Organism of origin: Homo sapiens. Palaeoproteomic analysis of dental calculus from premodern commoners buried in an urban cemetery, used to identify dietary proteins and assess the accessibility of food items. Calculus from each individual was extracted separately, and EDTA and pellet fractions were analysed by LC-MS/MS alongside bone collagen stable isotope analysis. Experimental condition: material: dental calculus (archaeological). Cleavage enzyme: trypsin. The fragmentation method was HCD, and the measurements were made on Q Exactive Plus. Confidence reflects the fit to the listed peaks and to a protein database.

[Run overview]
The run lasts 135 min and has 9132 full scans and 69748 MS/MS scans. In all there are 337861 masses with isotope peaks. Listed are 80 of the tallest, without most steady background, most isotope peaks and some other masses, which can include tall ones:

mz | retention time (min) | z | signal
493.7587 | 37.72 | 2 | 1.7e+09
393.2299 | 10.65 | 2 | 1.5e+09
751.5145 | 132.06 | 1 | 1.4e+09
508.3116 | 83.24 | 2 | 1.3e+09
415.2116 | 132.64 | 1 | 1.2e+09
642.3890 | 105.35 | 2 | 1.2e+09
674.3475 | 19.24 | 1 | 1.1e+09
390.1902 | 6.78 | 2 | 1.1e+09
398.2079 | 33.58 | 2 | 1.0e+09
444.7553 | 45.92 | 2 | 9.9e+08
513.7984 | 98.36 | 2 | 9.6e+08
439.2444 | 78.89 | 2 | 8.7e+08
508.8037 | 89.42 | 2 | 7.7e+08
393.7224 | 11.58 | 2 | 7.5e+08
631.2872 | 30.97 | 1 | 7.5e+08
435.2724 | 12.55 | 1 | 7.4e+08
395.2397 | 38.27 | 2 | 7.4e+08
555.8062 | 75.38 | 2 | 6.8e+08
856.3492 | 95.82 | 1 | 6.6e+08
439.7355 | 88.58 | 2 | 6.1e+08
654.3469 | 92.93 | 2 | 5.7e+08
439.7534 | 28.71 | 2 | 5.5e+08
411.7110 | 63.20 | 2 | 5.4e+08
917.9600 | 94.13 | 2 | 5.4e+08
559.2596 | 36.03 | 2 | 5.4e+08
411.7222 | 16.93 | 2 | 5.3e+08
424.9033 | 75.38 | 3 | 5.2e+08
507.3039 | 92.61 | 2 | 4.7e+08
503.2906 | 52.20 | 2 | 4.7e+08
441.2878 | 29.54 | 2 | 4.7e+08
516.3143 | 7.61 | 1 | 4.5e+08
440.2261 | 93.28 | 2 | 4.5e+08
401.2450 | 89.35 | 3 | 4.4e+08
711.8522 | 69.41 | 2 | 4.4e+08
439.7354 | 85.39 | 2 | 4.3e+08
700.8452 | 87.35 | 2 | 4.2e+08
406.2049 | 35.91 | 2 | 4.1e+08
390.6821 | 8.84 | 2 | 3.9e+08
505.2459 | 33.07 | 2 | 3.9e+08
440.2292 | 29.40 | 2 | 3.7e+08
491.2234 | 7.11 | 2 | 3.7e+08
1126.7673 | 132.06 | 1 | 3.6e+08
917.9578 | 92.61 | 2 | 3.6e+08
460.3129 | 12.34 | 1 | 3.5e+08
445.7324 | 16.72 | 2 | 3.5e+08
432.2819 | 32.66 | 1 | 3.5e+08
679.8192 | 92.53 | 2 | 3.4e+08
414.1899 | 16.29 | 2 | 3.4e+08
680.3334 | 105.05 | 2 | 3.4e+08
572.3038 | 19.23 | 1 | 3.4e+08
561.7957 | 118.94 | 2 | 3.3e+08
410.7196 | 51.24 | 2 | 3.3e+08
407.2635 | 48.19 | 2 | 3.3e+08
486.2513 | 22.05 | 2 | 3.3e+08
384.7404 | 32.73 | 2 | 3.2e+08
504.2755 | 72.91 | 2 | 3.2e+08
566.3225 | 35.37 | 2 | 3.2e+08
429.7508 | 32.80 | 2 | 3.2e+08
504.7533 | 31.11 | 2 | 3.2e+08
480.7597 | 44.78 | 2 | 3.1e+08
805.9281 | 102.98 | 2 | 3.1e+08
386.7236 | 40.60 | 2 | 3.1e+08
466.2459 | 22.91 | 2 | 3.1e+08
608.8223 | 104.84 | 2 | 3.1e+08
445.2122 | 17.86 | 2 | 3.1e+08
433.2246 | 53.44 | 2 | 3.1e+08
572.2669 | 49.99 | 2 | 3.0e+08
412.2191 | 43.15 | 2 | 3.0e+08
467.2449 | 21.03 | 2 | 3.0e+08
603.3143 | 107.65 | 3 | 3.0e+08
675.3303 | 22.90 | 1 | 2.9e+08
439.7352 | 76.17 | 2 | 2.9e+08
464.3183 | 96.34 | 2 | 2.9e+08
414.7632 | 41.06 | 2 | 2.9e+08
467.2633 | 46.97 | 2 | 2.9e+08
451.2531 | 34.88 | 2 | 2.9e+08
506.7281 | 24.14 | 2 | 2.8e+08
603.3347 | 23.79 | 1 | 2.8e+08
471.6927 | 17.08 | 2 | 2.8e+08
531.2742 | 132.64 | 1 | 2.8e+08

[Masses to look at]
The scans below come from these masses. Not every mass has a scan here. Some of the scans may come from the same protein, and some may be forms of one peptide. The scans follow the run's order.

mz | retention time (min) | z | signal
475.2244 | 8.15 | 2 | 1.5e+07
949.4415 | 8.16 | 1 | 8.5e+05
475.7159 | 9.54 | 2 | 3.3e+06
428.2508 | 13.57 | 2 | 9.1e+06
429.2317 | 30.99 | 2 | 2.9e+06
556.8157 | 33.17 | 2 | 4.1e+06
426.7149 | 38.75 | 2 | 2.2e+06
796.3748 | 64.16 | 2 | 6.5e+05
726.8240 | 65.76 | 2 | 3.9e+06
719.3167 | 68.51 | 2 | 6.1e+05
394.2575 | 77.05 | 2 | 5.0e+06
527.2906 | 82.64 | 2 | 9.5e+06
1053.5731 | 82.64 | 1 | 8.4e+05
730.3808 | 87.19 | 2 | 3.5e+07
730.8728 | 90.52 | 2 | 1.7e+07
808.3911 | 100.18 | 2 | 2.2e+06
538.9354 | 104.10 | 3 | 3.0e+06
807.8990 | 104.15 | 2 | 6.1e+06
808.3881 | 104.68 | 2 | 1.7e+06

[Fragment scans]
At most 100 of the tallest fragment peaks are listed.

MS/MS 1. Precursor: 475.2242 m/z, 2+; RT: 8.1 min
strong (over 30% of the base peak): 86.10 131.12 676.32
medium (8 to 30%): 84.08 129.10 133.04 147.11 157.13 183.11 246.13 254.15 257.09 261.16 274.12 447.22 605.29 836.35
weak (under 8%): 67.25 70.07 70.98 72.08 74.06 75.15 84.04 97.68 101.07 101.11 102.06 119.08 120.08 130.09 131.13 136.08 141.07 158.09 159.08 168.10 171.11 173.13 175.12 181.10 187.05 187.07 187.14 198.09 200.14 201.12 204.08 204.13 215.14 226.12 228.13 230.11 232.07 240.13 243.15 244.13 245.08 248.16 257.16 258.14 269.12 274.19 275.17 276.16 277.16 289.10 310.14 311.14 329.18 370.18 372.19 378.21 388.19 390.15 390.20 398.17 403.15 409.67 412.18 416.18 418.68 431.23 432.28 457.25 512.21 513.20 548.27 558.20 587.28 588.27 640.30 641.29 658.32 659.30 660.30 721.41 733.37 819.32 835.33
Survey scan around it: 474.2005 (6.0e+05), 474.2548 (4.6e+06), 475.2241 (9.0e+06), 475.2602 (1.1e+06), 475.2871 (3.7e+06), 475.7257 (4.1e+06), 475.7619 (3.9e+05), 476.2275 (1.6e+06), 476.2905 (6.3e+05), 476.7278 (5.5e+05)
Proposed sequence: LC[Carbamidomethyl]AGTGENK
Chance of being right: 0.99
Next best: -
Protein: Lactotransferrin (LTF, P02788)
Interpreted peaks:
74.06 → T immonium
84.04 → E-H2O immonium
84.08 → K-NH3 immonium
86.10 → L/I immonium
101.11 → K immonium
102.06 → E immonium
129.10 → y1-H2O
130.09 → y1-NH3
133.04 → C(cam) immonium
141.07 → int. GT-H2O
147.11 → y1
159.08 → int. GT
187.07 → int. GE
204.08 → int. C[Carbamidomethyl]A-CO
230.11 → int. AGT
232.07 → int. C[Carbamidomethyl]A
243.15 → y2-H2O
244.13 → y2-NH3
246.13 → a2
261.16 → y2
274.12 → b2
289.10 → int. C[Carbamidomethyl]AG
372.19 → y3-H2O
390.15 → int. C[Carbamidomethyl]AGT
390.20 → y3
409.67 → y8-H2O++
418.68 → y8++
447.22 → y4
548.27 → y5
587.28 → y6-H2O
588.27 → y6-NH3
605.29 → y6
658.32 → y7-H2O
659.30 → y7-NH3
676.32 → y7
836.35 → y8

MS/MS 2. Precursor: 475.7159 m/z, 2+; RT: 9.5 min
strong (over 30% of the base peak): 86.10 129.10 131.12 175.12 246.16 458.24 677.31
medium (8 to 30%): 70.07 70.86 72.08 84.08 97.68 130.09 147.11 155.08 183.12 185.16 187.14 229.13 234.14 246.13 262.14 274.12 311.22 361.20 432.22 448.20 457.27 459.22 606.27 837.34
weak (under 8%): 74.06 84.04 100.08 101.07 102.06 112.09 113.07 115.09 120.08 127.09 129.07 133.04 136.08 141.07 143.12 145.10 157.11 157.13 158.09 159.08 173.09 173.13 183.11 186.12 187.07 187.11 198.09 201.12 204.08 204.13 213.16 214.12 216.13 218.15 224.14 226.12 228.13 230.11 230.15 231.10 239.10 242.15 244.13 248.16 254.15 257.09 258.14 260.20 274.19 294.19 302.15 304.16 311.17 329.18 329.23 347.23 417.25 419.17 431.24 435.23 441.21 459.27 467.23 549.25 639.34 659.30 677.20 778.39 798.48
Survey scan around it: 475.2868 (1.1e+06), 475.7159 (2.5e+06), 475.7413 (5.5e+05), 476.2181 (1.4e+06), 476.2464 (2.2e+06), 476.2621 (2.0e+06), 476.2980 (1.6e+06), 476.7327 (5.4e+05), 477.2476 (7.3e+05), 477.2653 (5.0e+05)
Against scan 1, this peptide measures about 0.98 Da heavier. Shared peaks include scan 1's b2 and y1. Moved by the same mass: that scan's y2 to 262.14, y4 to 448.20, y5 to 549.25, y6 to 606.27, y7 to 677.31.
Proposed sequence: LC[Carbamidomethyl]AGTGEN[Deamidated]K
Chance of being right: 0.99
Next best: -
Protein: Lactotransferrin (LTF, P02788)
Interpreted peaks:
74.06 → T immonium
84.04 → E-H2O immonium
84.08 → K-NH3 immonium
86.10 → L/I immonium
102.06 → E immonium
129.10 → y1-H2O
130.09 → y1-NH3
133.04 → C(cam) immonium
147.11 → y1
230.11 → int. AGT
244.13 → y2-H2O
246.13 → a2
262.14 → y2
274.12 → b2
419.17 → y8++
448.20 → y4
549.25 → y5
606.27 → y6
659.30 → y7-H2O
677.31 → y7
837.34 → y8

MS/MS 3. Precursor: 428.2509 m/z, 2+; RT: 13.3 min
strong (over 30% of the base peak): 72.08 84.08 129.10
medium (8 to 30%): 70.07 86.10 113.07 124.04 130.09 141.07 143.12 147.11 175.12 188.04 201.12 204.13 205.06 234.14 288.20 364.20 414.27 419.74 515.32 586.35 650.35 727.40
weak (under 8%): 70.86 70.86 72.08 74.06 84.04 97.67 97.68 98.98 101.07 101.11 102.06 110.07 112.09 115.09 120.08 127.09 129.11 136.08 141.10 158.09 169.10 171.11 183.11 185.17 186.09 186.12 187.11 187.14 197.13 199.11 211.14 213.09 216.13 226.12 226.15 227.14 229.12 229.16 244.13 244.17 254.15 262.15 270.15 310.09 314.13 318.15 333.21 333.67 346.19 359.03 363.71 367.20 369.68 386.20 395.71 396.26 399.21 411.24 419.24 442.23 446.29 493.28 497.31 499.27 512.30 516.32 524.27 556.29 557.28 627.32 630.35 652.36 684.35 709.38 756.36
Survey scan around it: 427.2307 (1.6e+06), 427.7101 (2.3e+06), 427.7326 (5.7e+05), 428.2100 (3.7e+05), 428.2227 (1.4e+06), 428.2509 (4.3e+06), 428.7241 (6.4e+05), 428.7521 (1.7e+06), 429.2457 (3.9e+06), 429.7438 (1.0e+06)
Proposed sequence: unknown

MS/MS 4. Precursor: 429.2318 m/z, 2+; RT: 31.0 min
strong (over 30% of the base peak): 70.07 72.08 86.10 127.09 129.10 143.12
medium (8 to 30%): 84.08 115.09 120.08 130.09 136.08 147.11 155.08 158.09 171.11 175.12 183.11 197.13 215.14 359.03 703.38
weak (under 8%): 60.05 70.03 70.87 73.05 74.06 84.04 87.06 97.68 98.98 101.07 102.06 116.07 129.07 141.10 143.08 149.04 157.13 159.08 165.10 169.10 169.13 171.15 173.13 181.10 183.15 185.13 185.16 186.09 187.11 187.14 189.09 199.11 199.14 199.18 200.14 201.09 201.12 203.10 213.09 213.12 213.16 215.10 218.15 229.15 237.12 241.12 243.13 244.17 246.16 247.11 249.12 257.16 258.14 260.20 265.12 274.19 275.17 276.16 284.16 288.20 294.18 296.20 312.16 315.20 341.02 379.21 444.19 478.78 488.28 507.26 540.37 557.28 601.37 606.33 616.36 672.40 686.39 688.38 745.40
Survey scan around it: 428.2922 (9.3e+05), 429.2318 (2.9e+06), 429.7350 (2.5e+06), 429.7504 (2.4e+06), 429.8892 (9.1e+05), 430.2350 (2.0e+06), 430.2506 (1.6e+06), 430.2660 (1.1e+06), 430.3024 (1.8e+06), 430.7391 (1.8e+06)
Proposed sequence: GPPVSC[Carbamidomethyl]IK
Chance of being right: 0.65
Next best: -
Protein: Lactotransferrin (LTF, P02788), if the peptide is right
Interpreted peaks:
60.05 → S immonium
70.07 → P immonium
72.08 → V immonium
84.08 → K-NH3 immonium
86.10 → L/I immonium
127.09 → a2
129.10 → y1-H2O
130.09 → y1-NH3
147.11 → y1
155.08 → b2
260.20 → y2
284.16 → int. PVS
294.18 → int. PPV
444.19 → int. PVSC[Carbamidomethyl]
507.26 → y4
557.28 → int. PVSC[Carbamidomethyl]I
606.33 → y5
703.38 → y6

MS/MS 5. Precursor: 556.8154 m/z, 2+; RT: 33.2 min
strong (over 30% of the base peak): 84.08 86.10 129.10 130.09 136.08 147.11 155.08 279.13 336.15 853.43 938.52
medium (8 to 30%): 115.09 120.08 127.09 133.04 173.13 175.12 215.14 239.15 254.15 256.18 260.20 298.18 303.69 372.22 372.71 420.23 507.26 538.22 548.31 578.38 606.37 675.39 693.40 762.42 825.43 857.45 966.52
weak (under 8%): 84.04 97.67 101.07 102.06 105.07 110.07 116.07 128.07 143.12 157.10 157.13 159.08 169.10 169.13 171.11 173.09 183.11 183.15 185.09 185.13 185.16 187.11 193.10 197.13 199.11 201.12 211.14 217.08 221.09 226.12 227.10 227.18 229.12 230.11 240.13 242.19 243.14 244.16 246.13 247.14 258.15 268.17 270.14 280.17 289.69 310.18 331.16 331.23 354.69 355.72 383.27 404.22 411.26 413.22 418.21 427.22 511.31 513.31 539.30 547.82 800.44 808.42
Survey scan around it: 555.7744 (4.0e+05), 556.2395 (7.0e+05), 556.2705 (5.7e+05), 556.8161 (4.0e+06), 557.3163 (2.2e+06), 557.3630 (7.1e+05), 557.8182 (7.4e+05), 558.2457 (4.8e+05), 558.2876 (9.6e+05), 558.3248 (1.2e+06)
Proposed sequence: VRGPPVSC[Carbamidomethyl]IK
Chance of being right: 0.99
Next best: -
Protein: Lactotransferrin (LTF, P02788)
Interpreted peaks:
84.08 → K-NH3 immonium
86.10 → L/I immonium
129.10 → y1-H2O
130.09 → y1-NH3
133.04 → C(cam) immonium
147.11 → y1
239.15 → b2-NH3
242.19 → y2-H2O
254.15 → b5++
256.18 → b2
260.20 → y2
303.69 → b6++
418.21 → b8-H2O++
420.23 → y3
427.22 → b8++
507.26 → y4
547.82 → precursor-H2O++
548.31 → precursor-NH3++
578.38 → a6
606.37 → b6
675.39 → b7-H2O
693.40 → b7
800.44 → y7
825.43 → a8
853.43 → b8
857.45 → y8
938.52 → a9
966.52 → b9

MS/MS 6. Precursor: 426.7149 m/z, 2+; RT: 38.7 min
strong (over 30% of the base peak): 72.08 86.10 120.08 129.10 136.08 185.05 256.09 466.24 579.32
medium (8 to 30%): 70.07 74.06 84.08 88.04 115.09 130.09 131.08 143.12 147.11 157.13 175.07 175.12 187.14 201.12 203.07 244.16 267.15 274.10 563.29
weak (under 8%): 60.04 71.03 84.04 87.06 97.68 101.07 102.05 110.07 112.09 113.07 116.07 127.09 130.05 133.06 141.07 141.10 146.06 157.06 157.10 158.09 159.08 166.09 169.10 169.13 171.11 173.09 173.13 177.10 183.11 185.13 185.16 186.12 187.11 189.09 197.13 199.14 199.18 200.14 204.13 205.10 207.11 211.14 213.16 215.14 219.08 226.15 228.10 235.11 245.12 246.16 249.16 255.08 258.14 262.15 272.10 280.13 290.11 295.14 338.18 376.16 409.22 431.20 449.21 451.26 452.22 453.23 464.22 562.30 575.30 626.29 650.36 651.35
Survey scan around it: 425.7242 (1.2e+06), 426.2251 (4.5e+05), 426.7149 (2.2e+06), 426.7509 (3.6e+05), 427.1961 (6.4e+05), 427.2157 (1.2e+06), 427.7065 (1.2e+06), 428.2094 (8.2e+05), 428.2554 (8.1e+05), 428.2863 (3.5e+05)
Proposed sequence: DSAIGFSR
Chance of being right: 0.95
Next best: -
Protein: Lactotransferrin (LTF, P02788)
Interpreted peaks:
60.04 → S immonium
86.10 → L/I immonium
88.04 → a1
112.09 → R-NH3 immonium
120.08 → F immonium
131.08 → int. SA-CO
141.07 → int. SA-H2O
143.12 → int. IG-CO
157.13 → int. AI-CO
158.09 → y1-NH3
159.08 → int. SA
171.11 → int. IG
175.07 → a2
175.12 → y1
177.10 → int. GF-CO
185.05 → b2-H2O
185.13 → int. AI
203.07 → b2
205.10 → int. GF
207.11 → int. FS-CO
235.11 → int. FS
245.12 → y2-NH3
256.09 → b3-H2O
262.15 → y2
274.10 → b3
409.22 → y3
449.21 → y4-NH3
466.24 → y4
562.30 → y5-NH3
579.32 → y5
650.36 → y6

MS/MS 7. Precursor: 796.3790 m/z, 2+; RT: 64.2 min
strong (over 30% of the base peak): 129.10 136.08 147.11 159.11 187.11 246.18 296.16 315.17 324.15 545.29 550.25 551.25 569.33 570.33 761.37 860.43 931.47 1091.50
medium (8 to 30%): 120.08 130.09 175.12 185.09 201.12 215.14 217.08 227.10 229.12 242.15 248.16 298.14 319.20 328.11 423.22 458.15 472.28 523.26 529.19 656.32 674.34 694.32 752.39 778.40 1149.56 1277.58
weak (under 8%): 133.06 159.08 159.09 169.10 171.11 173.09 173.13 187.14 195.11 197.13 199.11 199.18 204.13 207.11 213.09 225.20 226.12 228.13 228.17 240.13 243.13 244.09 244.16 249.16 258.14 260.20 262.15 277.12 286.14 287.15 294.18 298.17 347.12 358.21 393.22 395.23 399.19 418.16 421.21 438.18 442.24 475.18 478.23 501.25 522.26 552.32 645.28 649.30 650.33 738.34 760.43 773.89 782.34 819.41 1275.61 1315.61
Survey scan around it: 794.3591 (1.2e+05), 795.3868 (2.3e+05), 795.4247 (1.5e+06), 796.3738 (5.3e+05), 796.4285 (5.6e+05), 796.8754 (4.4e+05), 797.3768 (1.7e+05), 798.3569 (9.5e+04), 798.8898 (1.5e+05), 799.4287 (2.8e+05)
Proposed sequence: SVQWC[Carbamidomethyl]AVSQ[Deamidated]PEATK
Chance of being right: 0.99
Next best: -
Protein: Lactotransferrin (LTF, P02788)
Interpreted peaks:
129.10 → y1-H2O
130.09 → y1-NH3
147.11 → y1
159.09 → W immonium
159.11 → a2
169.10 → b2-H2O
187.11 → b2
240.13 → int. AVS-H2O
248.16 → y2
258.14 → int. AVS
298.14 → b3-NH3
315.17 → b3
319.20 → y3
399.19 → int. PEAT
418.16 → int. WC[Carbamidomethyl]A
475.18 → int. QWC[Carbamidomethyl]
501.25 → b4
545.29 → y5
656.32 → y6-H2O
674.34 → y6
694.32 → y12-H2O++
761.37 → y7
860.43 → y8
931.47 → y9
1091.50 → y10
1277.58 → y11

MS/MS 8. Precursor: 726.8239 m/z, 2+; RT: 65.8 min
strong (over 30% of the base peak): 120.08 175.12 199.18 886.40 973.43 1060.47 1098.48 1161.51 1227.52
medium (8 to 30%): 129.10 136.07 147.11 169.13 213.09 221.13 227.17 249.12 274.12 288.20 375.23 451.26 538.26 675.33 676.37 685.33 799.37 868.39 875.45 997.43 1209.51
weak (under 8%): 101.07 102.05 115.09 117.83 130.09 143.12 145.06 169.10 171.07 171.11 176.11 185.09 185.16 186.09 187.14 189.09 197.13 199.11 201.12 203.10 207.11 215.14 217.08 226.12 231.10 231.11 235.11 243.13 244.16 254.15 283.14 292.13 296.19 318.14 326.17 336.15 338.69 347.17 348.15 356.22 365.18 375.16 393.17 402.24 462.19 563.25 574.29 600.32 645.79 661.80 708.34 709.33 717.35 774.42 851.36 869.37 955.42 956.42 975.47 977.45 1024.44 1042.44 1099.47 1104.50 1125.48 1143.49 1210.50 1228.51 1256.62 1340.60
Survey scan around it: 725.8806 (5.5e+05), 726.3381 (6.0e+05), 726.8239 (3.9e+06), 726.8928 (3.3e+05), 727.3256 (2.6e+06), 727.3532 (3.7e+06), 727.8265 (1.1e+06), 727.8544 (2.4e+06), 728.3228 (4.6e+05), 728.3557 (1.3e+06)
Proposed sequence: GSFTSSSNFM[Dioxidation]SIR
Chance of being right: 0.90
Next best: -
Protein: Scavenger receptor cysteine-rich domain-containing protein DMBT1 (DMBT1, Q9UGM3)
Interpreted peaks:
120.08 → F immonium
145.06 → b2
171.07 → int. TS-H2O
175.12 → y1
189.09 → int. TS
201.12 → int. SI
207.11 → int. SF-CO
221.13 → int. FT-CO
231.11 → int. FT-H2O
235.11 → int. SF
249.12 → int. FT
274.12 → b3-H2O
288.20 → y2
292.13 → b3
318.14 → int. SFT-H2O
336.15 → int. SFT
365.18 → a4
375.16 → b4-H2O
375.23 → y3
393.17 → b4
462.19 → b5-H2O
538.26 → y4
645.79 → y11-H2O++
685.33 → y5
799.37 → y6
868.39 → y7-H2O
869.37 → y7-NH3
886.40 → y7
955.42 → y8-H2O
956.42 → y8-NH3
973.43 → y8
1060.47 → y9
1161.51 → y10

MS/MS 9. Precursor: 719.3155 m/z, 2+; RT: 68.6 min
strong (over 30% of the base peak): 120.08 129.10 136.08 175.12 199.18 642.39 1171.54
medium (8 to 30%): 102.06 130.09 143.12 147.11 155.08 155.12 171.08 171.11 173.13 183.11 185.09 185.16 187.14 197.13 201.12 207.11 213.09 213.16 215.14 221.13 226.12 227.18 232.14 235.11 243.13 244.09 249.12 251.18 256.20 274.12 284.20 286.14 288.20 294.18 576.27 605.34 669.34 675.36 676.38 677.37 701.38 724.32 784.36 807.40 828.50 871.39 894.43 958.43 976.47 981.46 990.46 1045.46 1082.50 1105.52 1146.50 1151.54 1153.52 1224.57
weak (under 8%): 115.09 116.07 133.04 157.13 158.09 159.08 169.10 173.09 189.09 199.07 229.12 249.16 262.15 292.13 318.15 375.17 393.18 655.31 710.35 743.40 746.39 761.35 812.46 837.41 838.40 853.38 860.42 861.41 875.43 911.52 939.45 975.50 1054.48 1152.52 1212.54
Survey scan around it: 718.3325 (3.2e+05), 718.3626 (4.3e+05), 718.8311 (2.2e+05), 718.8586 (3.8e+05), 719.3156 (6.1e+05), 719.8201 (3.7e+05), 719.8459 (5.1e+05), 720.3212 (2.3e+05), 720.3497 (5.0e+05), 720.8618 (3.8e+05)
Relative to scan 8, this peptide measures about 15.02 Da lighter. The peaks in common include that scan's b3, b4, y1 and y2. Moved by the same mass: scan 8's y6 to 784.36, y7 to 871.39, y8 to 958.43, y9 to 1045.46, y10 to 1146.50.
Proposed sequence: GSFTSSSN[Deamidated]FM[Oxidation]SIR
Chance of being right: 0.99
Next best: -
Protein: Scavenger receptor cysteine-rich domain-containing protein DMBT1 (DMBT1, Q9UGM3)
Interpreted peaks:
120.08 → F immonium
158.09 → y1-NH3
175.12 → y1
274.12 → b3-H2O
288.20 → y2
292.13 → b3
375.17 → b4-H2O
393.18 → b4
605.34 → y5-CH4SO
669.34 → y5
784.36 → y6
807.40 → y7-CH4SO
853.38 → y7-H2O
871.39 → y7
894.43 → y8-CH4SO
958.43 → y8
981.46 → y9-CH4SO
1045.46 → y9
1146.50 → y10

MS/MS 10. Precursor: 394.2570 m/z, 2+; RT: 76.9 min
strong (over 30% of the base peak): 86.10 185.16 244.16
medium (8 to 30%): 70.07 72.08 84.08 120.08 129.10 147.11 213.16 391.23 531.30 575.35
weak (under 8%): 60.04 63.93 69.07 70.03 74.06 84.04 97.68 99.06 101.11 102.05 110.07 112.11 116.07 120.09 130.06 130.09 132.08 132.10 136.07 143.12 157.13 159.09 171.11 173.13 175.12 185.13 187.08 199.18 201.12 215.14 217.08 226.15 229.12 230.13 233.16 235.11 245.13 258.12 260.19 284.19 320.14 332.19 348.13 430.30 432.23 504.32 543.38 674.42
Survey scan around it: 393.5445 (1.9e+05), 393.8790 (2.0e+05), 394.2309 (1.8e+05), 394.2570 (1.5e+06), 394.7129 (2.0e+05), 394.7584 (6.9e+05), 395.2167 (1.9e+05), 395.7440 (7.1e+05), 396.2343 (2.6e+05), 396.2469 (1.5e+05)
Proposed sequence: IVALFPK
Chance of being right: 0.90
Next best: -
Protein: Glycogen phosphorylase, liver form (PYGL, P06737)
Interpreted peaks:
70.07 → P immonium
72.08 → V immonium
84.08 → K-NH3 immonium
86.10 → L/I immonium
101.11 → K immonium
120.08 → F immonium
129.10 → y1-H2O
130.09 → y1-NH3
143.12 → int. VA-CO
147.11 → y1
157.13 → int. AL-CO
171.11 → int. VA
185.13 → int. AL
185.16 → a2
213.16 → b2
226.15 → y2-H2O
244.16 → y2
245.13 → int. FP
284.19 → b3
332.19 → int. ALF
391.23 → y3
504.32 → y4
575.35 → y5
674.42 → y6

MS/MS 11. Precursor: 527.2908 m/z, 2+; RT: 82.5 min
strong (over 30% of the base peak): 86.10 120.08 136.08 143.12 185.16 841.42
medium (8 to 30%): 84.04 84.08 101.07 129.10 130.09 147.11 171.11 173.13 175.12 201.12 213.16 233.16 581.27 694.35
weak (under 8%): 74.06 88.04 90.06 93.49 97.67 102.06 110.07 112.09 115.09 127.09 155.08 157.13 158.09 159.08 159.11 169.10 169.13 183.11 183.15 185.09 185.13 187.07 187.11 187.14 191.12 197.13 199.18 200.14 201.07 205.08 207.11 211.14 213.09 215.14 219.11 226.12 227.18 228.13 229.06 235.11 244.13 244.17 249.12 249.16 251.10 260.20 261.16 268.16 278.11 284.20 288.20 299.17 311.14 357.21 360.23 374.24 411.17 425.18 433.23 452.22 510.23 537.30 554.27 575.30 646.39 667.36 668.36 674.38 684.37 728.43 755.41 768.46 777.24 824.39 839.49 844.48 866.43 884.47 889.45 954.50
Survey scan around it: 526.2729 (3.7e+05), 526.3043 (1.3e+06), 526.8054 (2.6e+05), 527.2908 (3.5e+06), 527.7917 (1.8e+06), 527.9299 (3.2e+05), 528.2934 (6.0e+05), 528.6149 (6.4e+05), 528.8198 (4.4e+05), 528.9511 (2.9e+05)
Proposed sequence: VIFLENYR
Chance of being right: 0.99
Next best: -
Protein: Glycogen phosphorylase, liver form (PYGL, P06737) (or a close relative)
Interpreted peaks:
84.04 → E-H2O immonium
86.10 → L/I immonium
102.06 → E immonium
112.09 → R-NH3 immonium
120.08 → F immonium
136.08 → Y immonium
158.09 → y1-NH3
175.12 → y1
185.16 → a2
213.16 → b2
233.16 → int. IF-CO
261.16 → int. IF
278.11 → int. NY
360.23 → b3
452.22 → y3
581.27 → y4
694.35 → y5
824.39 → y6-NH3
841.42 → y6
954.50 → y7

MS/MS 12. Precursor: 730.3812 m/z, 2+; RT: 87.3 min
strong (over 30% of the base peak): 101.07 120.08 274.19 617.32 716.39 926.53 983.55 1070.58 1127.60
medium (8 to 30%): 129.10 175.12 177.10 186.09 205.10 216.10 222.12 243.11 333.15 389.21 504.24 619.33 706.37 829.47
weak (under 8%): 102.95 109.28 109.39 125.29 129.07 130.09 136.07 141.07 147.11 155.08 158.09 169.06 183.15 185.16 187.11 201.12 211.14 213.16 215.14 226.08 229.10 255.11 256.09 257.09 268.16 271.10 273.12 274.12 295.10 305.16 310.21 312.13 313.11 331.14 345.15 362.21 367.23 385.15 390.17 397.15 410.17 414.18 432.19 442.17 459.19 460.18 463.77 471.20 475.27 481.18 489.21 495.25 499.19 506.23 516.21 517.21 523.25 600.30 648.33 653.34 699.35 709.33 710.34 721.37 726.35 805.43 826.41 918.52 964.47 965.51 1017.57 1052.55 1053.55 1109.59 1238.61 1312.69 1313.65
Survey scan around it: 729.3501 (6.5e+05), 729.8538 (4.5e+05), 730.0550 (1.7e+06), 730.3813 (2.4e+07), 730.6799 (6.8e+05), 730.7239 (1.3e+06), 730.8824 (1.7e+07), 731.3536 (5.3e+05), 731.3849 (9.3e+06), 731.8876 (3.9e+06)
Proposed sequence: FGQGSGPIVLDDVR
Chance of being right: 0.99
Next best: -
Protein: Scavenger receptor cysteine-rich domain-containing protein DMBT1 (DMBT1, Q9UGM3)
Interpreted peaks:
101.07 → Q immonium
120.08 → F immonium
155.08 → int. GP
158.09 → y1-NH3
175.12 → y1
177.10 → a2
183.15 → int. PI-CO
185.16 → int. IV-CO
186.09 → int. GQ
205.10 → b2
211.14 → int. PI
213.16 → int. IV
243.11 → int. GQG
255.11 → int. QGS-H2O
268.16 → int. GPI
273.12 → int. QGS
274.19 → y2
305.16 → a3
310.21 → int. PIV
333.15 → b3
367.23 → int. GPIV
389.21 → y3
390.17 → b4
459.19 → b5-H2O
460.18 → b5-NH3
463.77 → y8++
504.24 → y4
516.21 → b6-H2O
517.21 → b6-NH3
600.30 → y5-NH3
617.32 → y5
619.33 → y12-H2O++
648.33 → y13-NH3++
653.34 → int. PIVLDD
716.39 → y6
721.37 → precursor-H2O++
726.35 → b8-H2O
826.41 → b9-NH3
829.47 → y7
926.53 → y8
983.55 → y9
1070.58 → y10
1109.59 → y11-H2O
1127.60 → y11
1312.69 → y13

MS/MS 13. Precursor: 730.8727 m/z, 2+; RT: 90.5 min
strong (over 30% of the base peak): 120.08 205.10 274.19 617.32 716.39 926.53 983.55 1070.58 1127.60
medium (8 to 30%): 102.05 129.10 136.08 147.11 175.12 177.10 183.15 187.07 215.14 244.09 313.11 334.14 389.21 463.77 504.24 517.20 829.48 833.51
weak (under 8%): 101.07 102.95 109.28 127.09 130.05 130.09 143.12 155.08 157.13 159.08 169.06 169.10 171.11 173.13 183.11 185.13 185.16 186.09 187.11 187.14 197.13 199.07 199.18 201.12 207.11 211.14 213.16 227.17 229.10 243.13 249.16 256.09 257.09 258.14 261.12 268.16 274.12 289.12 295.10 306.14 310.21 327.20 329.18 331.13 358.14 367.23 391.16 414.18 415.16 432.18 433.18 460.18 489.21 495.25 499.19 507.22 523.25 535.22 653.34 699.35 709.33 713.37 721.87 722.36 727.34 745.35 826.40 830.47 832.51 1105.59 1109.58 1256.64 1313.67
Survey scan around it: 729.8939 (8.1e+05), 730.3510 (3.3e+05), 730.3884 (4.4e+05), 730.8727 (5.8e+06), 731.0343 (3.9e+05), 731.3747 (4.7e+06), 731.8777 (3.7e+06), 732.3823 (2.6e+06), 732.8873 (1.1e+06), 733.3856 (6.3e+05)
Compared with scan 12, the neutral mass is about 0.98 Da heavier. Shared peaks include that scan's y5, y6, y7, y8, y8++, y9, y10 and y11. Moved by the same mass: that scan's b3 to 334.14, b4 to 391.16, y13 to 1313.67.
Proposed sequence: FGQ[Deamidated]GSGPIVLDDVR
Chance of being right: 0.99
Next best: -
Protein: Scavenger receptor cysteine-rich domain-containing protein DMBT1 (DMBT1, Q9UGM3)
Interpreted peaks:
120.08 → F immonium
127.09 → int. GP-CO
155.08 → int. GP
159.08 → int. GQ[Deamidated]-CO
175.12 → y1
177.10 → a2
183.15 → int. PI-CO
185.16 → int. IV-CO
187.07 → int. GQ[Deamidated]
205.10 → b2
211.14 → int. PI
213.16 → int. IV
244.09 → int. GQ[Deamidated]G
268.16 → int. GPI
274.19 → y2
306.14 → a3
310.21 → int. PIV
334.14 → b3
367.23 → int. GPIV
389.21 → y3
391.16 → b4
460.18 → b5-H2O
463.77 → y8++
504.24 → y4
507.22 → a6
517.20 → b6-H2O
535.22 → b6
617.32 → y5
653.34 → int. PIVLDD
716.39 → y6
721.87 → precursor-H2O++
722.36 → precursor-NH3++
727.34 → b8-H2O
745.35 → b8
826.40 → b9-H2O
829.48 → y7
926.53 → y8
983.55 → y9
1070.58 → y10
1109.58 → y11-H2O
1127.60 → y11
1256.64 → y12
1313.67 → y13

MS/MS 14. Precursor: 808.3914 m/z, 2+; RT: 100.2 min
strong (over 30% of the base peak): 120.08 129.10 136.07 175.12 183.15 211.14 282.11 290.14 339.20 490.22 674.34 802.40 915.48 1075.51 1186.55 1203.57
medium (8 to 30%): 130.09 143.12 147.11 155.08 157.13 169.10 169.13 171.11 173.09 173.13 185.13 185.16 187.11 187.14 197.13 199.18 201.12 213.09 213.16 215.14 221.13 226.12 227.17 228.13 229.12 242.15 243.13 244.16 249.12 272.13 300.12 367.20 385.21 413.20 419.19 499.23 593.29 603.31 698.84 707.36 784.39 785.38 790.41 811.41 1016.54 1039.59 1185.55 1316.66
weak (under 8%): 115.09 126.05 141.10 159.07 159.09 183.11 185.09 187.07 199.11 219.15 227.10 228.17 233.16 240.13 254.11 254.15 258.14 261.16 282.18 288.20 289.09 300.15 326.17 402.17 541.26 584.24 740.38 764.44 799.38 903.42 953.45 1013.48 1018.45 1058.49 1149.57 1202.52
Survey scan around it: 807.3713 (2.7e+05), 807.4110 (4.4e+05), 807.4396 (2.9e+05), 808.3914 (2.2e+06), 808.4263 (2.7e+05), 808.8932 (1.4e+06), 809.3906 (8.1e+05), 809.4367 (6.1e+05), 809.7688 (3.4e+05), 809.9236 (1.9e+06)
Proposed sequence: DSPIQC[Carbamidomethyl]IQAIAEN[Deamidated]R
Chance of being right: 0.99
Next best: -
Protein: Lactotransferrin (LTF, P02788)
Interpreted peaks:
157.13 → int. AI-CO
175.12 → y1
183.15 → int. PI-CO
185.09 → int. SP
185.13 → int. AI
211.14 → int. PI
242.15 → int. IQ
282.11 → b3-H2O
289.09 → int. QC[Carbamidomethyl]
290.14 → y2
300.12 → b3
339.20 → int. PIQ
385.21 → a4
413.20 → b4
419.19 → y3
490.22 → y4
499.23 → int. PIQC[Carbamidomethyl]
541.26 → b5
593.29 → y10-H2O++
603.31 → y5
674.34 → y6
698.84 → y12-NH3++
707.36 → y12++
784.39 → y7-H2O
785.38 → y7-NH3
799.38 → precursor-H2O++
802.40 → y7
915.48 → y8
1058.49 → y9-NH3
1075.51 → y9
1186.55 → y10-NH3
1203.57 → y10
1316.66 → y11

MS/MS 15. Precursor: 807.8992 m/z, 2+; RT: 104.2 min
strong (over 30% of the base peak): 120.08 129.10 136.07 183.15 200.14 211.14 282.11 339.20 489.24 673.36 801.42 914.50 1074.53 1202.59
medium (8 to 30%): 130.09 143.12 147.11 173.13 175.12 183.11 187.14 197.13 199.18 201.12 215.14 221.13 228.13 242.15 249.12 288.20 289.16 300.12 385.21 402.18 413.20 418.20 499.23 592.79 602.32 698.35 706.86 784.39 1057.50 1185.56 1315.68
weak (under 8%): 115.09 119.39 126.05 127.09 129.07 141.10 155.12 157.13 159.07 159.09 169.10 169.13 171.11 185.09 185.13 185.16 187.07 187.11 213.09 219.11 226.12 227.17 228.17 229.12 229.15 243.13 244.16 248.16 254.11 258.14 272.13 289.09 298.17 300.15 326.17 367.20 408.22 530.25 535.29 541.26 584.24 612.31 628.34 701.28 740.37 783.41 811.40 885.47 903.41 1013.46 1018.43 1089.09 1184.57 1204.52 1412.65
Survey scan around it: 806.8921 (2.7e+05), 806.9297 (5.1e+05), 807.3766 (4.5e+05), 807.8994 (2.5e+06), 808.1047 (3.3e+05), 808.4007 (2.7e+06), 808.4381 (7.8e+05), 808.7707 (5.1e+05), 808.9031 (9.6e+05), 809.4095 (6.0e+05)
Relative to scan 14, the neutral mass is about 0.98 Da lighter. Recurring here: that scan's b3, b4, b5 and y1. Moved by the same mass: scan 14's y2 to 289.16, y3 to 418.20, y4 to 489.24, y5 to 602.32, y6 to 673.36.
Proposed sequence: DSPIQC[Carbamidomethyl]IQAIAENR
Chance of being right: 0.99
Next best: -
Protein: Lactotransferrin (LTF, P02788)
Interpreted peaks:
157.13 → int. AI-CO
175.12 → y1
183.15 → int. PI-CO
185.09 → int. SP
185.13 → int. AI
211.14 → int. PI
242.15 → int. IQ
272.13 → y2-NH3
282.11 → b3-H2O
289.09 → int. QC[Carbamidomethyl]
289.16 → y2
298.17 → int. SPI
300.12 → b3
339.20 → int. PIQ
385.21 → a4
402.18 → int. IQC[Carbamidomethyl]
413.20 → b4
418.20 → y3
489.24 → y4
499.23 → int. PIQC[Carbamidomethyl]
541.26 → b5
592.79 → y10-H2O++
602.32 → y5
612.31 → int. PIQC[Carbamidomethyl]I
673.36 → y6
698.35 → y12-NH3++
701.28 → b6
706.86 → y12++
740.37 → int. PIQC[Carbamidomethyl]IQ
783.41 → y7-H2O
784.39 → y7-NH3
801.42 → y7
914.50 → y8
1013.46 → b9
1057.50 → y9-NH3
1074.53 → y9
1184.57 → y10-H2O
1185.56 → y10-NH3
1202.59 → y10
1315.68 → y11

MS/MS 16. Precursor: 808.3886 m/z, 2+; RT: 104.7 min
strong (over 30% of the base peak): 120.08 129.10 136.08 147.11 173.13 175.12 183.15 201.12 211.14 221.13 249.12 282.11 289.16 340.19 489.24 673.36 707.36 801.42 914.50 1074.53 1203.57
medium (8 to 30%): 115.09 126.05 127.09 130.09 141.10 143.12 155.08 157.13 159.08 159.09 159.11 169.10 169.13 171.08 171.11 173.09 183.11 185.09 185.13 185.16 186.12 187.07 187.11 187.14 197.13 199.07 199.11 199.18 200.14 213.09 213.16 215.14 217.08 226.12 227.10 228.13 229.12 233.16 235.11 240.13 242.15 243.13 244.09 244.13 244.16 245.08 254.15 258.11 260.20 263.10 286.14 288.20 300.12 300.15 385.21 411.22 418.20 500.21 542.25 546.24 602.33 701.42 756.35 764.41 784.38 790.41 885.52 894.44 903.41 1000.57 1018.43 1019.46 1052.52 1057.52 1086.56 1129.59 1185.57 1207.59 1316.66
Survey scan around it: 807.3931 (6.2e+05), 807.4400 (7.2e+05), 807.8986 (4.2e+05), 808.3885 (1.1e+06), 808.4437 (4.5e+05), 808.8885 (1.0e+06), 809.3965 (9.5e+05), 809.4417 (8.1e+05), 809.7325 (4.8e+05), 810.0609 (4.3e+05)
The same precursor as scan 14, but 5 min later. A modification may sit on another residue here, which would move the fragments between the two sites. Shared peaks include that scan's b3, y1, y10, y11 and y12++.
Proposed sequence: DSPIQ[Deamidated]C[Carbamidomethyl]IQAIAENR
Chance of being right: 0.99
Next best: -
Protein: Lactotransferrin (LTF, P02788)
Interpreted peaks:
175.12 → y1
282.11 → b3-H2O
289.16 → y2
300.12 → b3
340.19 → int. PIQ[Deamidated]
385.21 → int. AIAE
418.20 → y3
489.24 → y4
500.21 → int. PIQ[Deamidated]C[Carbamidomethyl]
542.25 → b5
602.33 → y5
673.36 → y6
707.36 → y12++
801.42 → y7
914.50 → y8
1074.53 → y9
1185.57 → y10-H2O
1203.57 → y10
1316.66 → y11

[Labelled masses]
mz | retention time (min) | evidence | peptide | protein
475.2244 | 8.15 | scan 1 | LC[Carbamidomethyl]AGTGENK | LTF
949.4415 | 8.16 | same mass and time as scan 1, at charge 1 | LC[Carbamidomethyl]AGTGENK | LTF
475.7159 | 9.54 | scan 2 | LC[Carbamidomethyl]AGTGEN[Deamidated]K | LTF
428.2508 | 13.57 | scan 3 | unknown | -
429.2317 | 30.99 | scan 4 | GPPVSC[Carbamidomethyl]IK (uncertain) | LTF, if the peptide is right
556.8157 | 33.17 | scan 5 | VRGPPVSC[Carbamidomethyl]IK | LTF
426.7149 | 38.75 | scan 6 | DSAIGFSR | LTF
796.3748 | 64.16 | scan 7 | SVQWC[Carbamidomethyl]AVSQ[Deamidated]PEATK | LTF
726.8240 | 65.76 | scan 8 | GSFTSSSNFM[Dioxidation]SIR | DMBT1
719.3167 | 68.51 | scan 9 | GSFTSSSN[Deamidated]FM[Oxidation]SIR | DMBT1
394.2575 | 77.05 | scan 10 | IVALFPK | PYGL
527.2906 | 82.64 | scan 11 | VIFLENYR | PYGL (or a close relative)
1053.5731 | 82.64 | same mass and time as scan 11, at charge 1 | VIFLENYR | PYGL (or a close relative)
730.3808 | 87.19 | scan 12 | FGQGSGPIVLDDVR | DMBT1
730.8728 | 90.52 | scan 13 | FGQ[Deamidated]GSGPIVLDDVR | DMBT1
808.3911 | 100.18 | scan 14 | DSPIQC[Carbamidomethyl]IQAIAEN[Deamidated]R | LTF
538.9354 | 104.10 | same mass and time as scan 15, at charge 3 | DSPIQC[Carbamidomethyl]IQAIAENR | LTF
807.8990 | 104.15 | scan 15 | DSPIQC[Carbamidomethyl]IQAIAENR | LTF
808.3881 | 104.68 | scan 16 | DSPIQ[Deamidated]C[Carbamidomethyl]IQAIAENR | LTF

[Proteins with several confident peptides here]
- Scans 1, 2, 5, 6, 7, 14, 15 and 16: 5 peptides of Lactotransferrin (LTF, P02788). These scans cover residues 24-37, 48-57, 59-72, 191-199 and 321-328 of its 710 residues. Scan 4 may belong here too.
- Scans 8, 9, 12 and 13: 2 peptides of Scavenger receptor cysteine-rich domain-containing protein DMBT1 (DMBT1, Q9UGM3). These scans cover residues 289-302 and 2086-2098 of its 2413 residues.
- Scans 10 and 11: 2 peptides of Glycogen phosphorylase, liver form (PYGL, P06737). These scans cover residues 415-421 and 643-650 of its 847 residues. 1 of the peptides could also come from a close relative.